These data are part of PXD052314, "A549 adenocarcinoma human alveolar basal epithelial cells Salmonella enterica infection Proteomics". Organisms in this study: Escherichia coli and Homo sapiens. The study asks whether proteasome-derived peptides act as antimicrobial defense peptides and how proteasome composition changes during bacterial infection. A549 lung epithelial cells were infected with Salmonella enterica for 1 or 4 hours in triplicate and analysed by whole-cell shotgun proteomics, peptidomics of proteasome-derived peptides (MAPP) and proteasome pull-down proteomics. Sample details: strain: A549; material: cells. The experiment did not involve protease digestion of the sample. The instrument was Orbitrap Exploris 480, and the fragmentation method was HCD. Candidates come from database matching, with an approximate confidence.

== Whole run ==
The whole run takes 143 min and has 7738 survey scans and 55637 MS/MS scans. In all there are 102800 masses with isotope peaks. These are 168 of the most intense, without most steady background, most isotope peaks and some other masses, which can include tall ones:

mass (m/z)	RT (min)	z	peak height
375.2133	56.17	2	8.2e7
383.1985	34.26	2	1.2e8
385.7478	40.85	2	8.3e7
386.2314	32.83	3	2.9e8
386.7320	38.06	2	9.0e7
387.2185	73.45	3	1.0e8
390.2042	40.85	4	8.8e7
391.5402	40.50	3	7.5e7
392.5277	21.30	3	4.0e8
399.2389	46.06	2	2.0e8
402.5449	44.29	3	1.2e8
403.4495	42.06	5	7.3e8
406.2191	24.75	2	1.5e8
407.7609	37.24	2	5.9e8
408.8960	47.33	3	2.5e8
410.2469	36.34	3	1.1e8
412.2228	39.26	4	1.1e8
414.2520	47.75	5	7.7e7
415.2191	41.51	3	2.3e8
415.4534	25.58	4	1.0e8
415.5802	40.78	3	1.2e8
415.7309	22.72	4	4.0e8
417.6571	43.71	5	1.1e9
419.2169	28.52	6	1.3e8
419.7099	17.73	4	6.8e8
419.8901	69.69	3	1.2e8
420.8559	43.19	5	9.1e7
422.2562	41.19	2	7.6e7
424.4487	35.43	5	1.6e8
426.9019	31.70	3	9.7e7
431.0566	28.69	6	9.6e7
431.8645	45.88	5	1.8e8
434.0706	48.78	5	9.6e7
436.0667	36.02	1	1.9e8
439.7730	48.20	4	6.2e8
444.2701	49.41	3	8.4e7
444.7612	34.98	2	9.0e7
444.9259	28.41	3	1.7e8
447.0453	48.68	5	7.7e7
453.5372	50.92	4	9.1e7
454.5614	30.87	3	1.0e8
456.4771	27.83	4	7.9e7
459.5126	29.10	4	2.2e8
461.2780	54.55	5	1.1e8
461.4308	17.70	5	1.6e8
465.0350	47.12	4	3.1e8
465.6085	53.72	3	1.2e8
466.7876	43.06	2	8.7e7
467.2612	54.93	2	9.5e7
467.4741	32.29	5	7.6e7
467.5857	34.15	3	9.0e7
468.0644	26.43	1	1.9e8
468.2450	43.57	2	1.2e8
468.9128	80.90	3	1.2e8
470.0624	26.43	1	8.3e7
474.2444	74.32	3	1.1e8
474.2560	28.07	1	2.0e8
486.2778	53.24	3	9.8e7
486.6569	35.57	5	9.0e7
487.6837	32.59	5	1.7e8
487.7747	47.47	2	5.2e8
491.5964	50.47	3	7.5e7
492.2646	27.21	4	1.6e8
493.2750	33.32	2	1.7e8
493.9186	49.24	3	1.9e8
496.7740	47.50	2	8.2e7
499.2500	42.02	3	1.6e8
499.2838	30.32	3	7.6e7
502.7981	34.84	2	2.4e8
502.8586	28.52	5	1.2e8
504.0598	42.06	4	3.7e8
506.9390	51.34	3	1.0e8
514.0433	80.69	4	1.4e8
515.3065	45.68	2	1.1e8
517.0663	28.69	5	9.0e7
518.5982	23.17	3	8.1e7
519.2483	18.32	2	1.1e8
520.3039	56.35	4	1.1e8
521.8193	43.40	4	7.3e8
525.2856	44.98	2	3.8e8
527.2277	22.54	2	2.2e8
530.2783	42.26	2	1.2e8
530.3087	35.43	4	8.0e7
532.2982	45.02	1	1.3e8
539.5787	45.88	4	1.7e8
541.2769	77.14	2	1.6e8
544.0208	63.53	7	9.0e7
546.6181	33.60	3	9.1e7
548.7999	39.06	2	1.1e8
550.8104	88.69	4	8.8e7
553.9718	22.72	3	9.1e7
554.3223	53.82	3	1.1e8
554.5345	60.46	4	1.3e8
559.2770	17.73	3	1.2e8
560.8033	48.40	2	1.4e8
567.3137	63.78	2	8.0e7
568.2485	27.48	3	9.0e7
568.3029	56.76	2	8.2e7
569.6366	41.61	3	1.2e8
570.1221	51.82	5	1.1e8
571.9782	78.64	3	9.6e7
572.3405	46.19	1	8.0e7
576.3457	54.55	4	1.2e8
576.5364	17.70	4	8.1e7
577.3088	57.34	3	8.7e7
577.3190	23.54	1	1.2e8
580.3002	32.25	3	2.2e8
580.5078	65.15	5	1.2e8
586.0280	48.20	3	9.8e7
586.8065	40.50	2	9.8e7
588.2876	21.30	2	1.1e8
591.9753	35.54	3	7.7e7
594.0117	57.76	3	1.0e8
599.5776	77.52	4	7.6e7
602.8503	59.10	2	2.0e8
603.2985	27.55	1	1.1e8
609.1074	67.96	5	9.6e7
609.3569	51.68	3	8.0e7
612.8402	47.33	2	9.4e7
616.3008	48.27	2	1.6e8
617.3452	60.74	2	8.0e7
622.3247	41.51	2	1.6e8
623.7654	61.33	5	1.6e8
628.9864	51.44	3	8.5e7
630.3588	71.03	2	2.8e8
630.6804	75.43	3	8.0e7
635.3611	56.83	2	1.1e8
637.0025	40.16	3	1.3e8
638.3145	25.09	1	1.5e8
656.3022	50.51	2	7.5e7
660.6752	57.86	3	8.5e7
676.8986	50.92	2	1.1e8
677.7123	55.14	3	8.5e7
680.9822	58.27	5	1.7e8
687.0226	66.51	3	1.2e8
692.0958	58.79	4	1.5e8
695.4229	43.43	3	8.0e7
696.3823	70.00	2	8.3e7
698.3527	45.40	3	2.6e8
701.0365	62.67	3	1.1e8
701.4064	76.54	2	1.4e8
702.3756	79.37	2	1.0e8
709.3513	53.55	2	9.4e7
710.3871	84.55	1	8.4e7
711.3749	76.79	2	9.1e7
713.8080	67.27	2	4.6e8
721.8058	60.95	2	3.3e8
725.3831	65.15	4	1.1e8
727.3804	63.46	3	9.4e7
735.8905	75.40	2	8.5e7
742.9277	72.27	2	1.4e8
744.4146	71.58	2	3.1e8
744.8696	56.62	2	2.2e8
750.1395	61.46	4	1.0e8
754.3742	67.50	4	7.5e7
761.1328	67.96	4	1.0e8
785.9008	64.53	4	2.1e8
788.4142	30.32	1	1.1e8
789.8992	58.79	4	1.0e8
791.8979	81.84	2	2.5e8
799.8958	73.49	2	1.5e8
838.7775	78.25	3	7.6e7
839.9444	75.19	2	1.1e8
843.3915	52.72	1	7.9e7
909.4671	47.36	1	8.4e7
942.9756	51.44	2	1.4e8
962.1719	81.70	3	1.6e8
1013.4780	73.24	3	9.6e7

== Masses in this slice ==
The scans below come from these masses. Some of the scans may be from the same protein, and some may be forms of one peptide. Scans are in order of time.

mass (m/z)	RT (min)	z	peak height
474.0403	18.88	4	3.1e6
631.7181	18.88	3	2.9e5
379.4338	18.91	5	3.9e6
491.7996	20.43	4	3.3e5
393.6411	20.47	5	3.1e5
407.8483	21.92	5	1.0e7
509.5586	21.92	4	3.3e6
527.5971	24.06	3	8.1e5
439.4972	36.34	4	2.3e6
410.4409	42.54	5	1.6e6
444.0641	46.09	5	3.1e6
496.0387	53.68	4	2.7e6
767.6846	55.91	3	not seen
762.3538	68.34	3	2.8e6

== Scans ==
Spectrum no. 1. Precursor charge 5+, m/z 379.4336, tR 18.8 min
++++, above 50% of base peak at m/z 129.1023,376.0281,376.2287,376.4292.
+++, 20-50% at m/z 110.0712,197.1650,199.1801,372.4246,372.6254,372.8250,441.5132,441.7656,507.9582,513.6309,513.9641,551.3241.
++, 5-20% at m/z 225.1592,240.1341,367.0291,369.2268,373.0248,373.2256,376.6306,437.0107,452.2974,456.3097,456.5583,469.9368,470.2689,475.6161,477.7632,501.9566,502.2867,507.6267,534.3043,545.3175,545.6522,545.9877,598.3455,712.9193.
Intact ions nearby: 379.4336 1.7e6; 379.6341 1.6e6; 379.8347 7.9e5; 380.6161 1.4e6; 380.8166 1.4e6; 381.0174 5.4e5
Matched peaks:
m/z 477.7632: y8 2+
m/z 534.3043: y9 2+
m/z 598.3455: y10 2+
m/z 712.9193: y12 2+
m/z 475.6161: y12 3+
m/z 513.6309: y13 3+
m/z 551.3241: y14 3+
m/z 545.3175: b14 3+
m/z 225.1592: b2-NH3
m/z 376.0281: p-NH3 5+
m/z 110.0712: imm H
m/z 376.2287: p-NH3 5+ 13C
m/z 376.4292: p-NH3 5+ 13C2
m/z 376.6306: p-NH3 5+ 13C3
m/z 513.9641: y13 3+ 13C
m/z 545.6522: b14 3+ 13C
m/z 545.9877: b14 3+ 13C2
Proposed peptide: KIINTKKLSARDHQKL
Confidence: probable, 90%
From: Calcium/calmodulin-dependent protein kinase type II subunit delta (CAMK2D, Q13557) (or a close relative)

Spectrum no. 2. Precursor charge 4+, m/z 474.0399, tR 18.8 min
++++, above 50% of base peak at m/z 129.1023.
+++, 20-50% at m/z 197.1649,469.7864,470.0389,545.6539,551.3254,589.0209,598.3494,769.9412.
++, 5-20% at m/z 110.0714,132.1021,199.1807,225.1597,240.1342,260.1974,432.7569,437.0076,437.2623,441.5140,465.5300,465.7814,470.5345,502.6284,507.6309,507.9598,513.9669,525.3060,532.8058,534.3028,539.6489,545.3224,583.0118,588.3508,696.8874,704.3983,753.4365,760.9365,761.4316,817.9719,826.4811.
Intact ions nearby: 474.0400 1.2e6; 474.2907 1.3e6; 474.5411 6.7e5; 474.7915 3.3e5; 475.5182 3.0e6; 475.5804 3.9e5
Same neutral mass as scan 1, in a different charge state and at about the same time. Shared peaks include scan 1's b14 3+, y9 2+, y10 2+ and y14 3+.
Matched peaks:
m/z 132.1021: y1
m/z 260.1974: y2
m/z 534.3028: y9 2+
m/z 598.3494: y10 2+
m/z 769.9412: y13 2+
m/z 826.4811: y14 2+
m/z 551.3254: y14 3+
m/z 589.0209: y15 3+
m/z 545.3224: b14 3+
m/z 760.9365: y13-H2O 2+
m/z 761.4316: y13-NH3 2+
m/z 817.9719: y14-NH3 2+
m/z 225.1597: b2-NH3
m/z 469.7864: p-NH3 4+
m/z 110.0714: imm H
m/z 470.0389: p-NH3 4+ 13C
m/z 545.6539: b14 3+ 13C
Proposed peptide: KIINTKKLSARDHQKL
Confidence: confident, 99%
From: Calcium/calmodulin-dependent protein kinase type II subunit delta (CAMK2D, Q13557) (or a close relative)

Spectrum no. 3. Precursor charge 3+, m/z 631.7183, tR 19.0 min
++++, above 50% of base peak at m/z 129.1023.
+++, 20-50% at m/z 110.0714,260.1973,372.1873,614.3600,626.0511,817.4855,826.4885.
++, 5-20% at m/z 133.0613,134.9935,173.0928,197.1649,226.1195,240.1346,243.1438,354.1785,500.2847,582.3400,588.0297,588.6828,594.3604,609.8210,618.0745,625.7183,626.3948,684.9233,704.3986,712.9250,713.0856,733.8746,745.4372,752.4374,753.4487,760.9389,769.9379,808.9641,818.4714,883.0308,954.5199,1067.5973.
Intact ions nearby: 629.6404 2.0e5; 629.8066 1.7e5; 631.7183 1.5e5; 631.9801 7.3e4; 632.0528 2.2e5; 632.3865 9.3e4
Same neutral mass as scan 2, in a different charge state and at about the same time. Shared peaks include scan 2's y2, y13 2+ and y14 2+.
Matched peaks:
m/z 260.1973: y2
m/z 954.5199: y8
m/z 1067.5973: y9
m/z 712.9250: y12 2+
m/z 769.9379: y13 2+
m/z 826.4885: y14 2+
m/z 883.0308: y15 2+
m/z 684.9233: b12 2+
m/z 753.4487: b13 2+
m/z 817.4855: b14 2+
m/z 704.3986: y12-NH3 2+
m/z 760.9389: y13-H2O 2+
m/z 808.9641: b14-NH3 2+
m/z 625.7183: p-H2O 3+
m/z 626.0511: p-NH3 3+
m/z 110.0714: imm H
Proposed peptide: KIINTKKLSARDHQKL
Confidence: confident, 99%
From: Calcium/calmodulin-dependent protein kinase type II subunit delta (CAMK2D, Q13557) (or a close relative)

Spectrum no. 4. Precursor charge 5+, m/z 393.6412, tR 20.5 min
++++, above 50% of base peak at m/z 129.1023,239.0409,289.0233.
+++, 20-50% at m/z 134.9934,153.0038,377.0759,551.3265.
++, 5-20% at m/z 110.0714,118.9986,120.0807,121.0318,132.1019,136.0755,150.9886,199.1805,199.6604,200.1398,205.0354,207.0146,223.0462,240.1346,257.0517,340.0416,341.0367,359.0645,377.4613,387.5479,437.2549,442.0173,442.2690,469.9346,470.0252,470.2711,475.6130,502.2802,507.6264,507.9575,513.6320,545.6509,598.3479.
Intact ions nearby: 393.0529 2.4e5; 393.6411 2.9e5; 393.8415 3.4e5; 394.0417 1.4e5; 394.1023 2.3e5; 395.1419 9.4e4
Compared with scan 1, this peptide measures about 71.04 Da heavier. Shared peaks include scan 1's y10 2+, y12 3+, y13 3+ and y14 3+.
Matched peaks:
m/z 132.1019: y1
m/z 598.3479: y10 2+
m/z 475.6130: y12 3+
m/z 513.6320: y13 3+
m/z 551.3265: y14 3+
m/z 200.1398: b2
m/z 110.0714: imm H
Proposed peptide: AKIINTKKLSARDHQKL
Confidence: probable, 90%
From: Calcium/calmodulin-dependent protein kinase type II subunit delta (CAMK2D, Q13557) (or a close relative)

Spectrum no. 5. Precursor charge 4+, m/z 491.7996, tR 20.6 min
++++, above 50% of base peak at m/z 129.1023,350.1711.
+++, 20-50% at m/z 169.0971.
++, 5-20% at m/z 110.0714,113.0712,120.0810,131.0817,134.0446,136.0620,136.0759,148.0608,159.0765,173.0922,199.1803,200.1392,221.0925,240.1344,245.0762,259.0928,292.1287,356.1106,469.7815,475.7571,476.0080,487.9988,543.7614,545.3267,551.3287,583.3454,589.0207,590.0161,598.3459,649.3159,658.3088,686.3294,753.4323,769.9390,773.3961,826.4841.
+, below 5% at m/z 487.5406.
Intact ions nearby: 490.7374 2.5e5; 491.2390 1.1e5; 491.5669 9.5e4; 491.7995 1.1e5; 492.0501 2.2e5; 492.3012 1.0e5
Same neutral mass as scan 4, in a different charge state and at about the same time. Recurring here: that scan's b2, y10 2+ and y14 3+.
Matched peaks:
m/z 598.3459: y10 2+
m/z 769.9390: y13 2+
m/z 826.4841: y14 2+
m/z 551.3287: y14 3+
m/z 589.0207: y15 3+
m/z 200.1392: b2
m/z 487.5406: p-NH3 4+
m/z 110.0714: imm H
Proposed peptide: AKIINTKKLSARDHQKL
Confidence: probable, 90%
From: Calcium/calmodulin-dependent protein kinase type II subunit delta (CAMK2D, Q13557) (or a close relative)

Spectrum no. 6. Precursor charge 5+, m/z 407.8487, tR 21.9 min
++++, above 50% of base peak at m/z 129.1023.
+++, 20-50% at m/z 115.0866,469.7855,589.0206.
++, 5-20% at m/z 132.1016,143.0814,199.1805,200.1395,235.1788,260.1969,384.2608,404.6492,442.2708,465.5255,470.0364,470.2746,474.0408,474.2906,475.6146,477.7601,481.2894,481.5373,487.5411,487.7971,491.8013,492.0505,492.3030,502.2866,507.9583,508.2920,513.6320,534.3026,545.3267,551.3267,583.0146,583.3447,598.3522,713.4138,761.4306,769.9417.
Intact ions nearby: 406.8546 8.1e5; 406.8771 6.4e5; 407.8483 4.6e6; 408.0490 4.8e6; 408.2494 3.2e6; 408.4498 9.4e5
Against scan 4, this peptide measures about 71.04 Da heavier. Recurring here: scan 4's y1, y10 2+, y12 3+, y13 3+ and y14 3+.
Matched peaks:
m/z 132.1016: y1
m/z 260.1969: y2
m/z 477.7601: y8 2+
m/z 534.3026: y9 2+
m/z 598.3522: y10 2+
m/z 475.6146: y12 3+
m/z 769.9417: y13 2+
m/z 513.6320: y13 3+
m/z 551.3267: y14 3+
m/z 589.0206: y15 3+
m/z 143.0814: b2
m/z 384.2608: b4
m/z 508.2920: y4-NH3
m/z 761.4306: y13-NH3 2+
m/z 115.0866: a2
Proposed peptide: AAKIINTKKLSARDHQKL
Confidence: confident, 99%
From: Calcium/calmodulin-dependent protein kinase type II subunit delta (CAMK2D, Q13557) (or a close relative)

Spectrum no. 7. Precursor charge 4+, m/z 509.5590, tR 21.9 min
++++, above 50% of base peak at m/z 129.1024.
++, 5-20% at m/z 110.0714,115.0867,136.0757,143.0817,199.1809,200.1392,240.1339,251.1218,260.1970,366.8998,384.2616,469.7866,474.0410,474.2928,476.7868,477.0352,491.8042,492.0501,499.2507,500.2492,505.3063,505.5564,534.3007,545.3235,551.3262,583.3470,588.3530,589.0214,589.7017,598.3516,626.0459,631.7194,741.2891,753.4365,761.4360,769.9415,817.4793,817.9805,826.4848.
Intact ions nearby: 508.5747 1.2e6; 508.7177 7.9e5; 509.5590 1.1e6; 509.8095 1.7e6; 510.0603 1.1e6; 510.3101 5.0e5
The same neutral mass as scan 6, at another charge and at about the same time. The peaks in common include that scan's b2, b4, y2, y9 2+, y10 2+, y13 2+, y14 3+ and y15 3+.
Matched peaks:
m/z 260.1970: y2
m/z 534.3007: y9 2+
m/z 598.3516: y10 2+
m/z 769.9415: y13 2+
m/z 826.4848: y14 2+
m/z 551.3262: y14 3+
m/z 589.0214: y15 3+
m/z 631.7194: y16 3+
m/z 474.0410: y16 4+
m/z 491.8042: y17 4+
m/z 143.0817: b2
m/z 384.2616: b4
m/z 761.4360: y13-NH3 2+
m/z 817.4793: y14-H2O 2+
m/z 115.0867: a2
m/z 505.3063: p-NH3 4+
m/z 110.0714: imm H
m/z 474.2928: y16 4+ 13C
m/z 492.0501: y17 4+ 13C
m/z 505.5564: p-NH3 4+ 13C
m/z 817.9805: y14-H2O 2+ 13C
Proposed peptide: AAKIINTKKLSARDHQKL
Confidence: probable, 90%
From: Calcium/calmodulin-dependent protein kinase type II subunit delta (CAMK2D, Q13557) (or a close relative)

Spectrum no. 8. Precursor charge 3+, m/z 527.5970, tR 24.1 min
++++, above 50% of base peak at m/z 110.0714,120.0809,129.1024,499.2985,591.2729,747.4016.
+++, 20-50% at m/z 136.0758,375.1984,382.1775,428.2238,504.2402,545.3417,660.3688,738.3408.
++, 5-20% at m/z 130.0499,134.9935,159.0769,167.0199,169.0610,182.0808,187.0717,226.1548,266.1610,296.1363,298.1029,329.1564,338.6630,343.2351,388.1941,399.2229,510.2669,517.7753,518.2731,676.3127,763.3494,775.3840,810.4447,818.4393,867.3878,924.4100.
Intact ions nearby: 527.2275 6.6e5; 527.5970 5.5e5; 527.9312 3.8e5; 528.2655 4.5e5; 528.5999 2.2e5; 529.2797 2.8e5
Matched peaks:
m/z 545.3417: y5
m/z 660.3688: y6
m/z 747.4016: y7
m/z 818.4393: y8
m/z 266.1610: b2
m/z 763.3494: b7
m/z 382.1775: b7 2+
m/z 110.0714: imm H
Proposed peptide: KHNGPNDASDGTVRL
Confidence: probable, 90%
From: Heterogeneous nuclear ribonucleoprotein H3 (HNRNPH3, P31942)

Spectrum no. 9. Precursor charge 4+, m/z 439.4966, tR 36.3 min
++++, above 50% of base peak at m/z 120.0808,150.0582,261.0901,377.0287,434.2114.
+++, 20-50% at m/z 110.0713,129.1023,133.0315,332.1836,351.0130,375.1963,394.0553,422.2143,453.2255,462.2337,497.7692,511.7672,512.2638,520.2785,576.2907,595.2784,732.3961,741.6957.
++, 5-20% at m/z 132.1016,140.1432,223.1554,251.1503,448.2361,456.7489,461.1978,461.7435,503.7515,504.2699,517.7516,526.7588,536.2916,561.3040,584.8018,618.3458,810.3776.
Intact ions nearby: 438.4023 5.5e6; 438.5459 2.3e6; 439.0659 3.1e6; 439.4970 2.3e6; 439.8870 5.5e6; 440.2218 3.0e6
Matched peaks:
m/z 132.1016: y1
m/z 561.3040: y9 2+
m/z 251.1503: b2
m/z 422.2143: b4
m/z 223.1554: a2
m/z 110.0713: imm H
Proposed peptide: HLNGIVHRDLKPENL
Confidence: probable, 90%
From: Calcium/calmodulin-dependent protein kinase type II subunit delta (CAMK2D, Q13557)

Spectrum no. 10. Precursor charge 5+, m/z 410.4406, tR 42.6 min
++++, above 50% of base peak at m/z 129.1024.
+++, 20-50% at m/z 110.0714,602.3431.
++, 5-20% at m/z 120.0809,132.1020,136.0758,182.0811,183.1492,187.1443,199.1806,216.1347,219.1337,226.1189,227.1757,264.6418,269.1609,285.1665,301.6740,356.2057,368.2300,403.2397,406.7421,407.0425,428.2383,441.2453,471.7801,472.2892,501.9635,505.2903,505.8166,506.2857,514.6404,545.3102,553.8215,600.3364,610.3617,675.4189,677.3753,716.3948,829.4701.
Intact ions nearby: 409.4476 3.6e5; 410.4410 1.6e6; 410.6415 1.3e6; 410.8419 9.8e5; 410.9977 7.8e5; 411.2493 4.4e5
Matched peaks:
m/z 132.1020: y1
m/z 269.1609: y2
m/z 368.2300: y3
m/z 505.2903: y4
m/z 602.3431: y5
m/z 301.6740: y5 2+
m/z 829.4701: y7
m/z 471.7801: y8 2+
m/z 501.9635: y13 3+
m/z 216.1347: b2
m/z 545.3102: b5
m/z 553.8215: b10 2+
m/z 610.3617: b11 2+
m/z 264.6418: b5-NH3 2+
m/z 199.1806: internal II-CO
m/z 227.1757: internal II
m/z 675.4189: internal PIHTII
m/z 110.0714: imm H
Proposed peptide: SKSNKPIHTIILNPHVHL
Confidence: confident, 99%
From: Calcium/calmodulin-dependent protein kinase type II subunit delta (CAMK2D, Q13557)

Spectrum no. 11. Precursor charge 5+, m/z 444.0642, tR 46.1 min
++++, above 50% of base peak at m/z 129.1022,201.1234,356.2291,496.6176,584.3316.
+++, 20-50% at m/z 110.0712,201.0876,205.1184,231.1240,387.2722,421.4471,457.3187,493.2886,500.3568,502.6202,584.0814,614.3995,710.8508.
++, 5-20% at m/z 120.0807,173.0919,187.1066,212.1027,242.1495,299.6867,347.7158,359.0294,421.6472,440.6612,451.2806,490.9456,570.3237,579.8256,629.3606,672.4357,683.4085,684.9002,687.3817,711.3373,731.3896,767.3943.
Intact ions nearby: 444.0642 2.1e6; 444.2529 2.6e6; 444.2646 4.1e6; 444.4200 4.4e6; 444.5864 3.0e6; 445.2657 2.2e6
Matched peaks:
m/z 387.2722: y3
m/z 500.3568: y4
m/z 614.3995: y5
m/z 356.2291: y6 2+
m/z 684.9002: b11 2+
m/z 502.6202: b12 3+
m/z 347.7158: y6-NH3 2+
m/z 440.6612: p-NH3 5+
m/z 110.0712: imm H
Proposed peptide: EREARICRLLKHPNIVRL
Confidence: probable, 90%
From: Calcium/calmodulin-dependent protein kinase type II subunit delta (CAMK2D, Q13557) (or a close relative)

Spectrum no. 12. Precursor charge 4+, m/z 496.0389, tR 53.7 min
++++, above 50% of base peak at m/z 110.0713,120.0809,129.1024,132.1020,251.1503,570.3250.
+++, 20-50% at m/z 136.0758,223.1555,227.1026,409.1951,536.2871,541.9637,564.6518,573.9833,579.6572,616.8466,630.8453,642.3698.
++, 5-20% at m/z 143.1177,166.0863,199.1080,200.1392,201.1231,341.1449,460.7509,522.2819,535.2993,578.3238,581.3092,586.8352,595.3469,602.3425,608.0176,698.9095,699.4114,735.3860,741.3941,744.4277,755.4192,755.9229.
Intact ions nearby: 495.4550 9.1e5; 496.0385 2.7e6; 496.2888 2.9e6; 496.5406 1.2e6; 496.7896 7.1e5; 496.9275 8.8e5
Matched peaks:
m/z 132.1020: y1
m/z 251.1503: b2
m/z 535.2993: b5
m/z 578.3238: b10 2+
m/z 642.3698: b11 2+
m/z 755.4192: b13 2+
m/z 541.9637: b14 3+
m/z 579.6572: b15 3+
m/z 223.1555: a2
m/z 341.1449: internal PEN
m/z 409.1951: internal HRD
m/z 522.2819: internal HRDL
m/z 110.0713: imm H
m/z 755.9229: b13 2+ 13C
Proposed peptide: HLNGIVHRDLKPENLLL
Confidence: confident, 99%
From: Calcium/calmodulin-dependent protein kinase type II subunit delta (CAMK2D, Q13557)

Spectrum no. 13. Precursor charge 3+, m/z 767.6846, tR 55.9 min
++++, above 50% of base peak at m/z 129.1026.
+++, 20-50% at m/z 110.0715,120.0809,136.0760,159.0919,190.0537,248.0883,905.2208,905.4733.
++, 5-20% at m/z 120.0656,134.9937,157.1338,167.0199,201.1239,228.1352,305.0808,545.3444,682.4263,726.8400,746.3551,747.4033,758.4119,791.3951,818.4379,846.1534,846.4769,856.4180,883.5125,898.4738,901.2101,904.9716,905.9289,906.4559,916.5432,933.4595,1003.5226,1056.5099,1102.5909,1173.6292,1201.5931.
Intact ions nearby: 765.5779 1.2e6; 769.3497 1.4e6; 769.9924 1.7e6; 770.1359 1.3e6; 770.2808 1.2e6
Compared with scan 8, this peptide measures about 720.26 Da heavier. The peaks in common include scan 8's y5, y7 and y8.
Matched peaks:
m/z 545.3444: y5
m/z 747.4033: y7
m/z 818.4379: y8
m/z 933.4595: y9
m/z 1201.5931: y12
m/z 726.8400: y14 2+
m/z 856.4180: y16 2+
m/z 905.9289: y17 2+
m/z 1056.5099: y19 2+
m/z 190.0537: b1
m/z 305.0808: b2
m/z 746.3551: p-CH4SO 3+
m/z 110.0715: imm H
m/z 159.0919: imm W
Proposed peptide: [Acetyl]-M[Oxidation]DWVMKHNGPNDASDGTVRL
Confidence: confident, 99%
From: Heterogeneous nuclear ribonucleoprotein H3 (HNRNPH3, P31942)

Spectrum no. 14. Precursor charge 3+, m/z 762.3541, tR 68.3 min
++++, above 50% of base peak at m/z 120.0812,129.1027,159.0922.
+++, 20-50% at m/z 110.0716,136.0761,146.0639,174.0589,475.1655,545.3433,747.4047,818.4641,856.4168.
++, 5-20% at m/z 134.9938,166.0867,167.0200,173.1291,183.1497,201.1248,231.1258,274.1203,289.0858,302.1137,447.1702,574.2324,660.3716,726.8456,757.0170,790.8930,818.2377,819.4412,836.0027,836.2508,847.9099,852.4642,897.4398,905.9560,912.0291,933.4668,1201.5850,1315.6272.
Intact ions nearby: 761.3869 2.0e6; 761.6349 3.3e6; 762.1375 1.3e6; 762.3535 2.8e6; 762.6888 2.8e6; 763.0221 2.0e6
Relative to scan 13, the neutral mass is about 15.99 Da lighter. The peaks in common include that scan's y5, y7, y9, y12, y14 2+ and y16 2+. Shifted by that mass: scan 13's b1 to 174.0589, b2 to 289.0858.
Matched peaks:
m/z 545.3433: y5
m/z 660.3716: y6
m/z 747.4047: y7
m/z 933.4668: y9
m/z 1201.5850: y12
m/z 1315.6272: y13
m/z 726.8456: y14 2+
m/z 790.8930: y15 2+
m/z 856.4168: y16 2+
m/z 905.9560: y17 2+
m/z 174.0589: b1
m/z 289.0858: b2
m/z 475.1655: b3
m/z 574.2324: b4
m/z 847.9099: y16-NH3 2+
m/z 897.4398: y17-NH3 2+
m/z 146.0639: a1
m/z 447.1702: a3
m/z 173.1291: internal TV-CO
m/z 201.1248: internal TV
m/z 274.1203: internal DW-CO
m/z 302.1137: internal DW
m/z 110.0716: imm H
m/z 159.0922: imm W
Proposed peptide: [Acetyl]-MDWVMKHNGPNDASDGTVRL
Confidence: confident, 99%
From: Heterogeneous nuclear ribonucleoprotein H3 (HNRNPH3, P31942)

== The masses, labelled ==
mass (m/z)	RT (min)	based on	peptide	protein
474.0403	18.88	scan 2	KIINTKKLSARDHQKL	CAMK2D (or a close relative)
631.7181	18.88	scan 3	KIINTKKLSARDHQKL	CAMK2D (or a close relative)
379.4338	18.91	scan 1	KIINTKKLSARDHQKL	CAMK2D (or a close relative)
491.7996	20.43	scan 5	AKIINTKKLSARDHQKL	CAMK2D (or a close relative)
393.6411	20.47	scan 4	AKIINTKKLSARDHQKL	CAMK2D (or a close relative)
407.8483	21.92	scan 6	AAKIINTKKLSARDHQKL	CAMK2D (or a close relative)
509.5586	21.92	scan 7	AAKIINTKKLSARDHQKL	CAMK2D (or a close relative)
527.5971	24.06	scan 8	KHNGPNDASDGTVRL	HNRNPH3
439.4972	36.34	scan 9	HLNGIVHRDLKPENL	CAMK2D
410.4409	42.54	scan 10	SKSNKPIHTIILNPHVHL	CAMK2D
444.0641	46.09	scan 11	EREARICRLLKHPNIVRL	CAMK2D (or a close relative)
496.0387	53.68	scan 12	HLNGIVHRDLKPENLLL	CAMK2D
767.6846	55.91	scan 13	[Acetyl]-M[Oxidation]DWVMKHNGPNDASDGTVRL	HNRNPH3
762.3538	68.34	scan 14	[Acetyl]-MDWVMKHNGPNDASDGTVRL	HNRNPH3

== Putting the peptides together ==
- Scans 1, 2, 3, 4, 5, 6, 7, 9, 10, 11 and 12: 7 peptides of Calcium/calmodulin-dependent protein kinase type II subunit delta (CAMK2D, Q13557). These scans cover residues 41-76, 128-144 and 404-421 of its 499 residues. 4 of the peptides could also come from a close relative.
- Scans 8, 13 and 14: 2 peptides of Heterogeneous nuclear ribonucleoprotein H3 (HNRNPH3, P31942). These scans cover residues 1-20 of its 346 residues.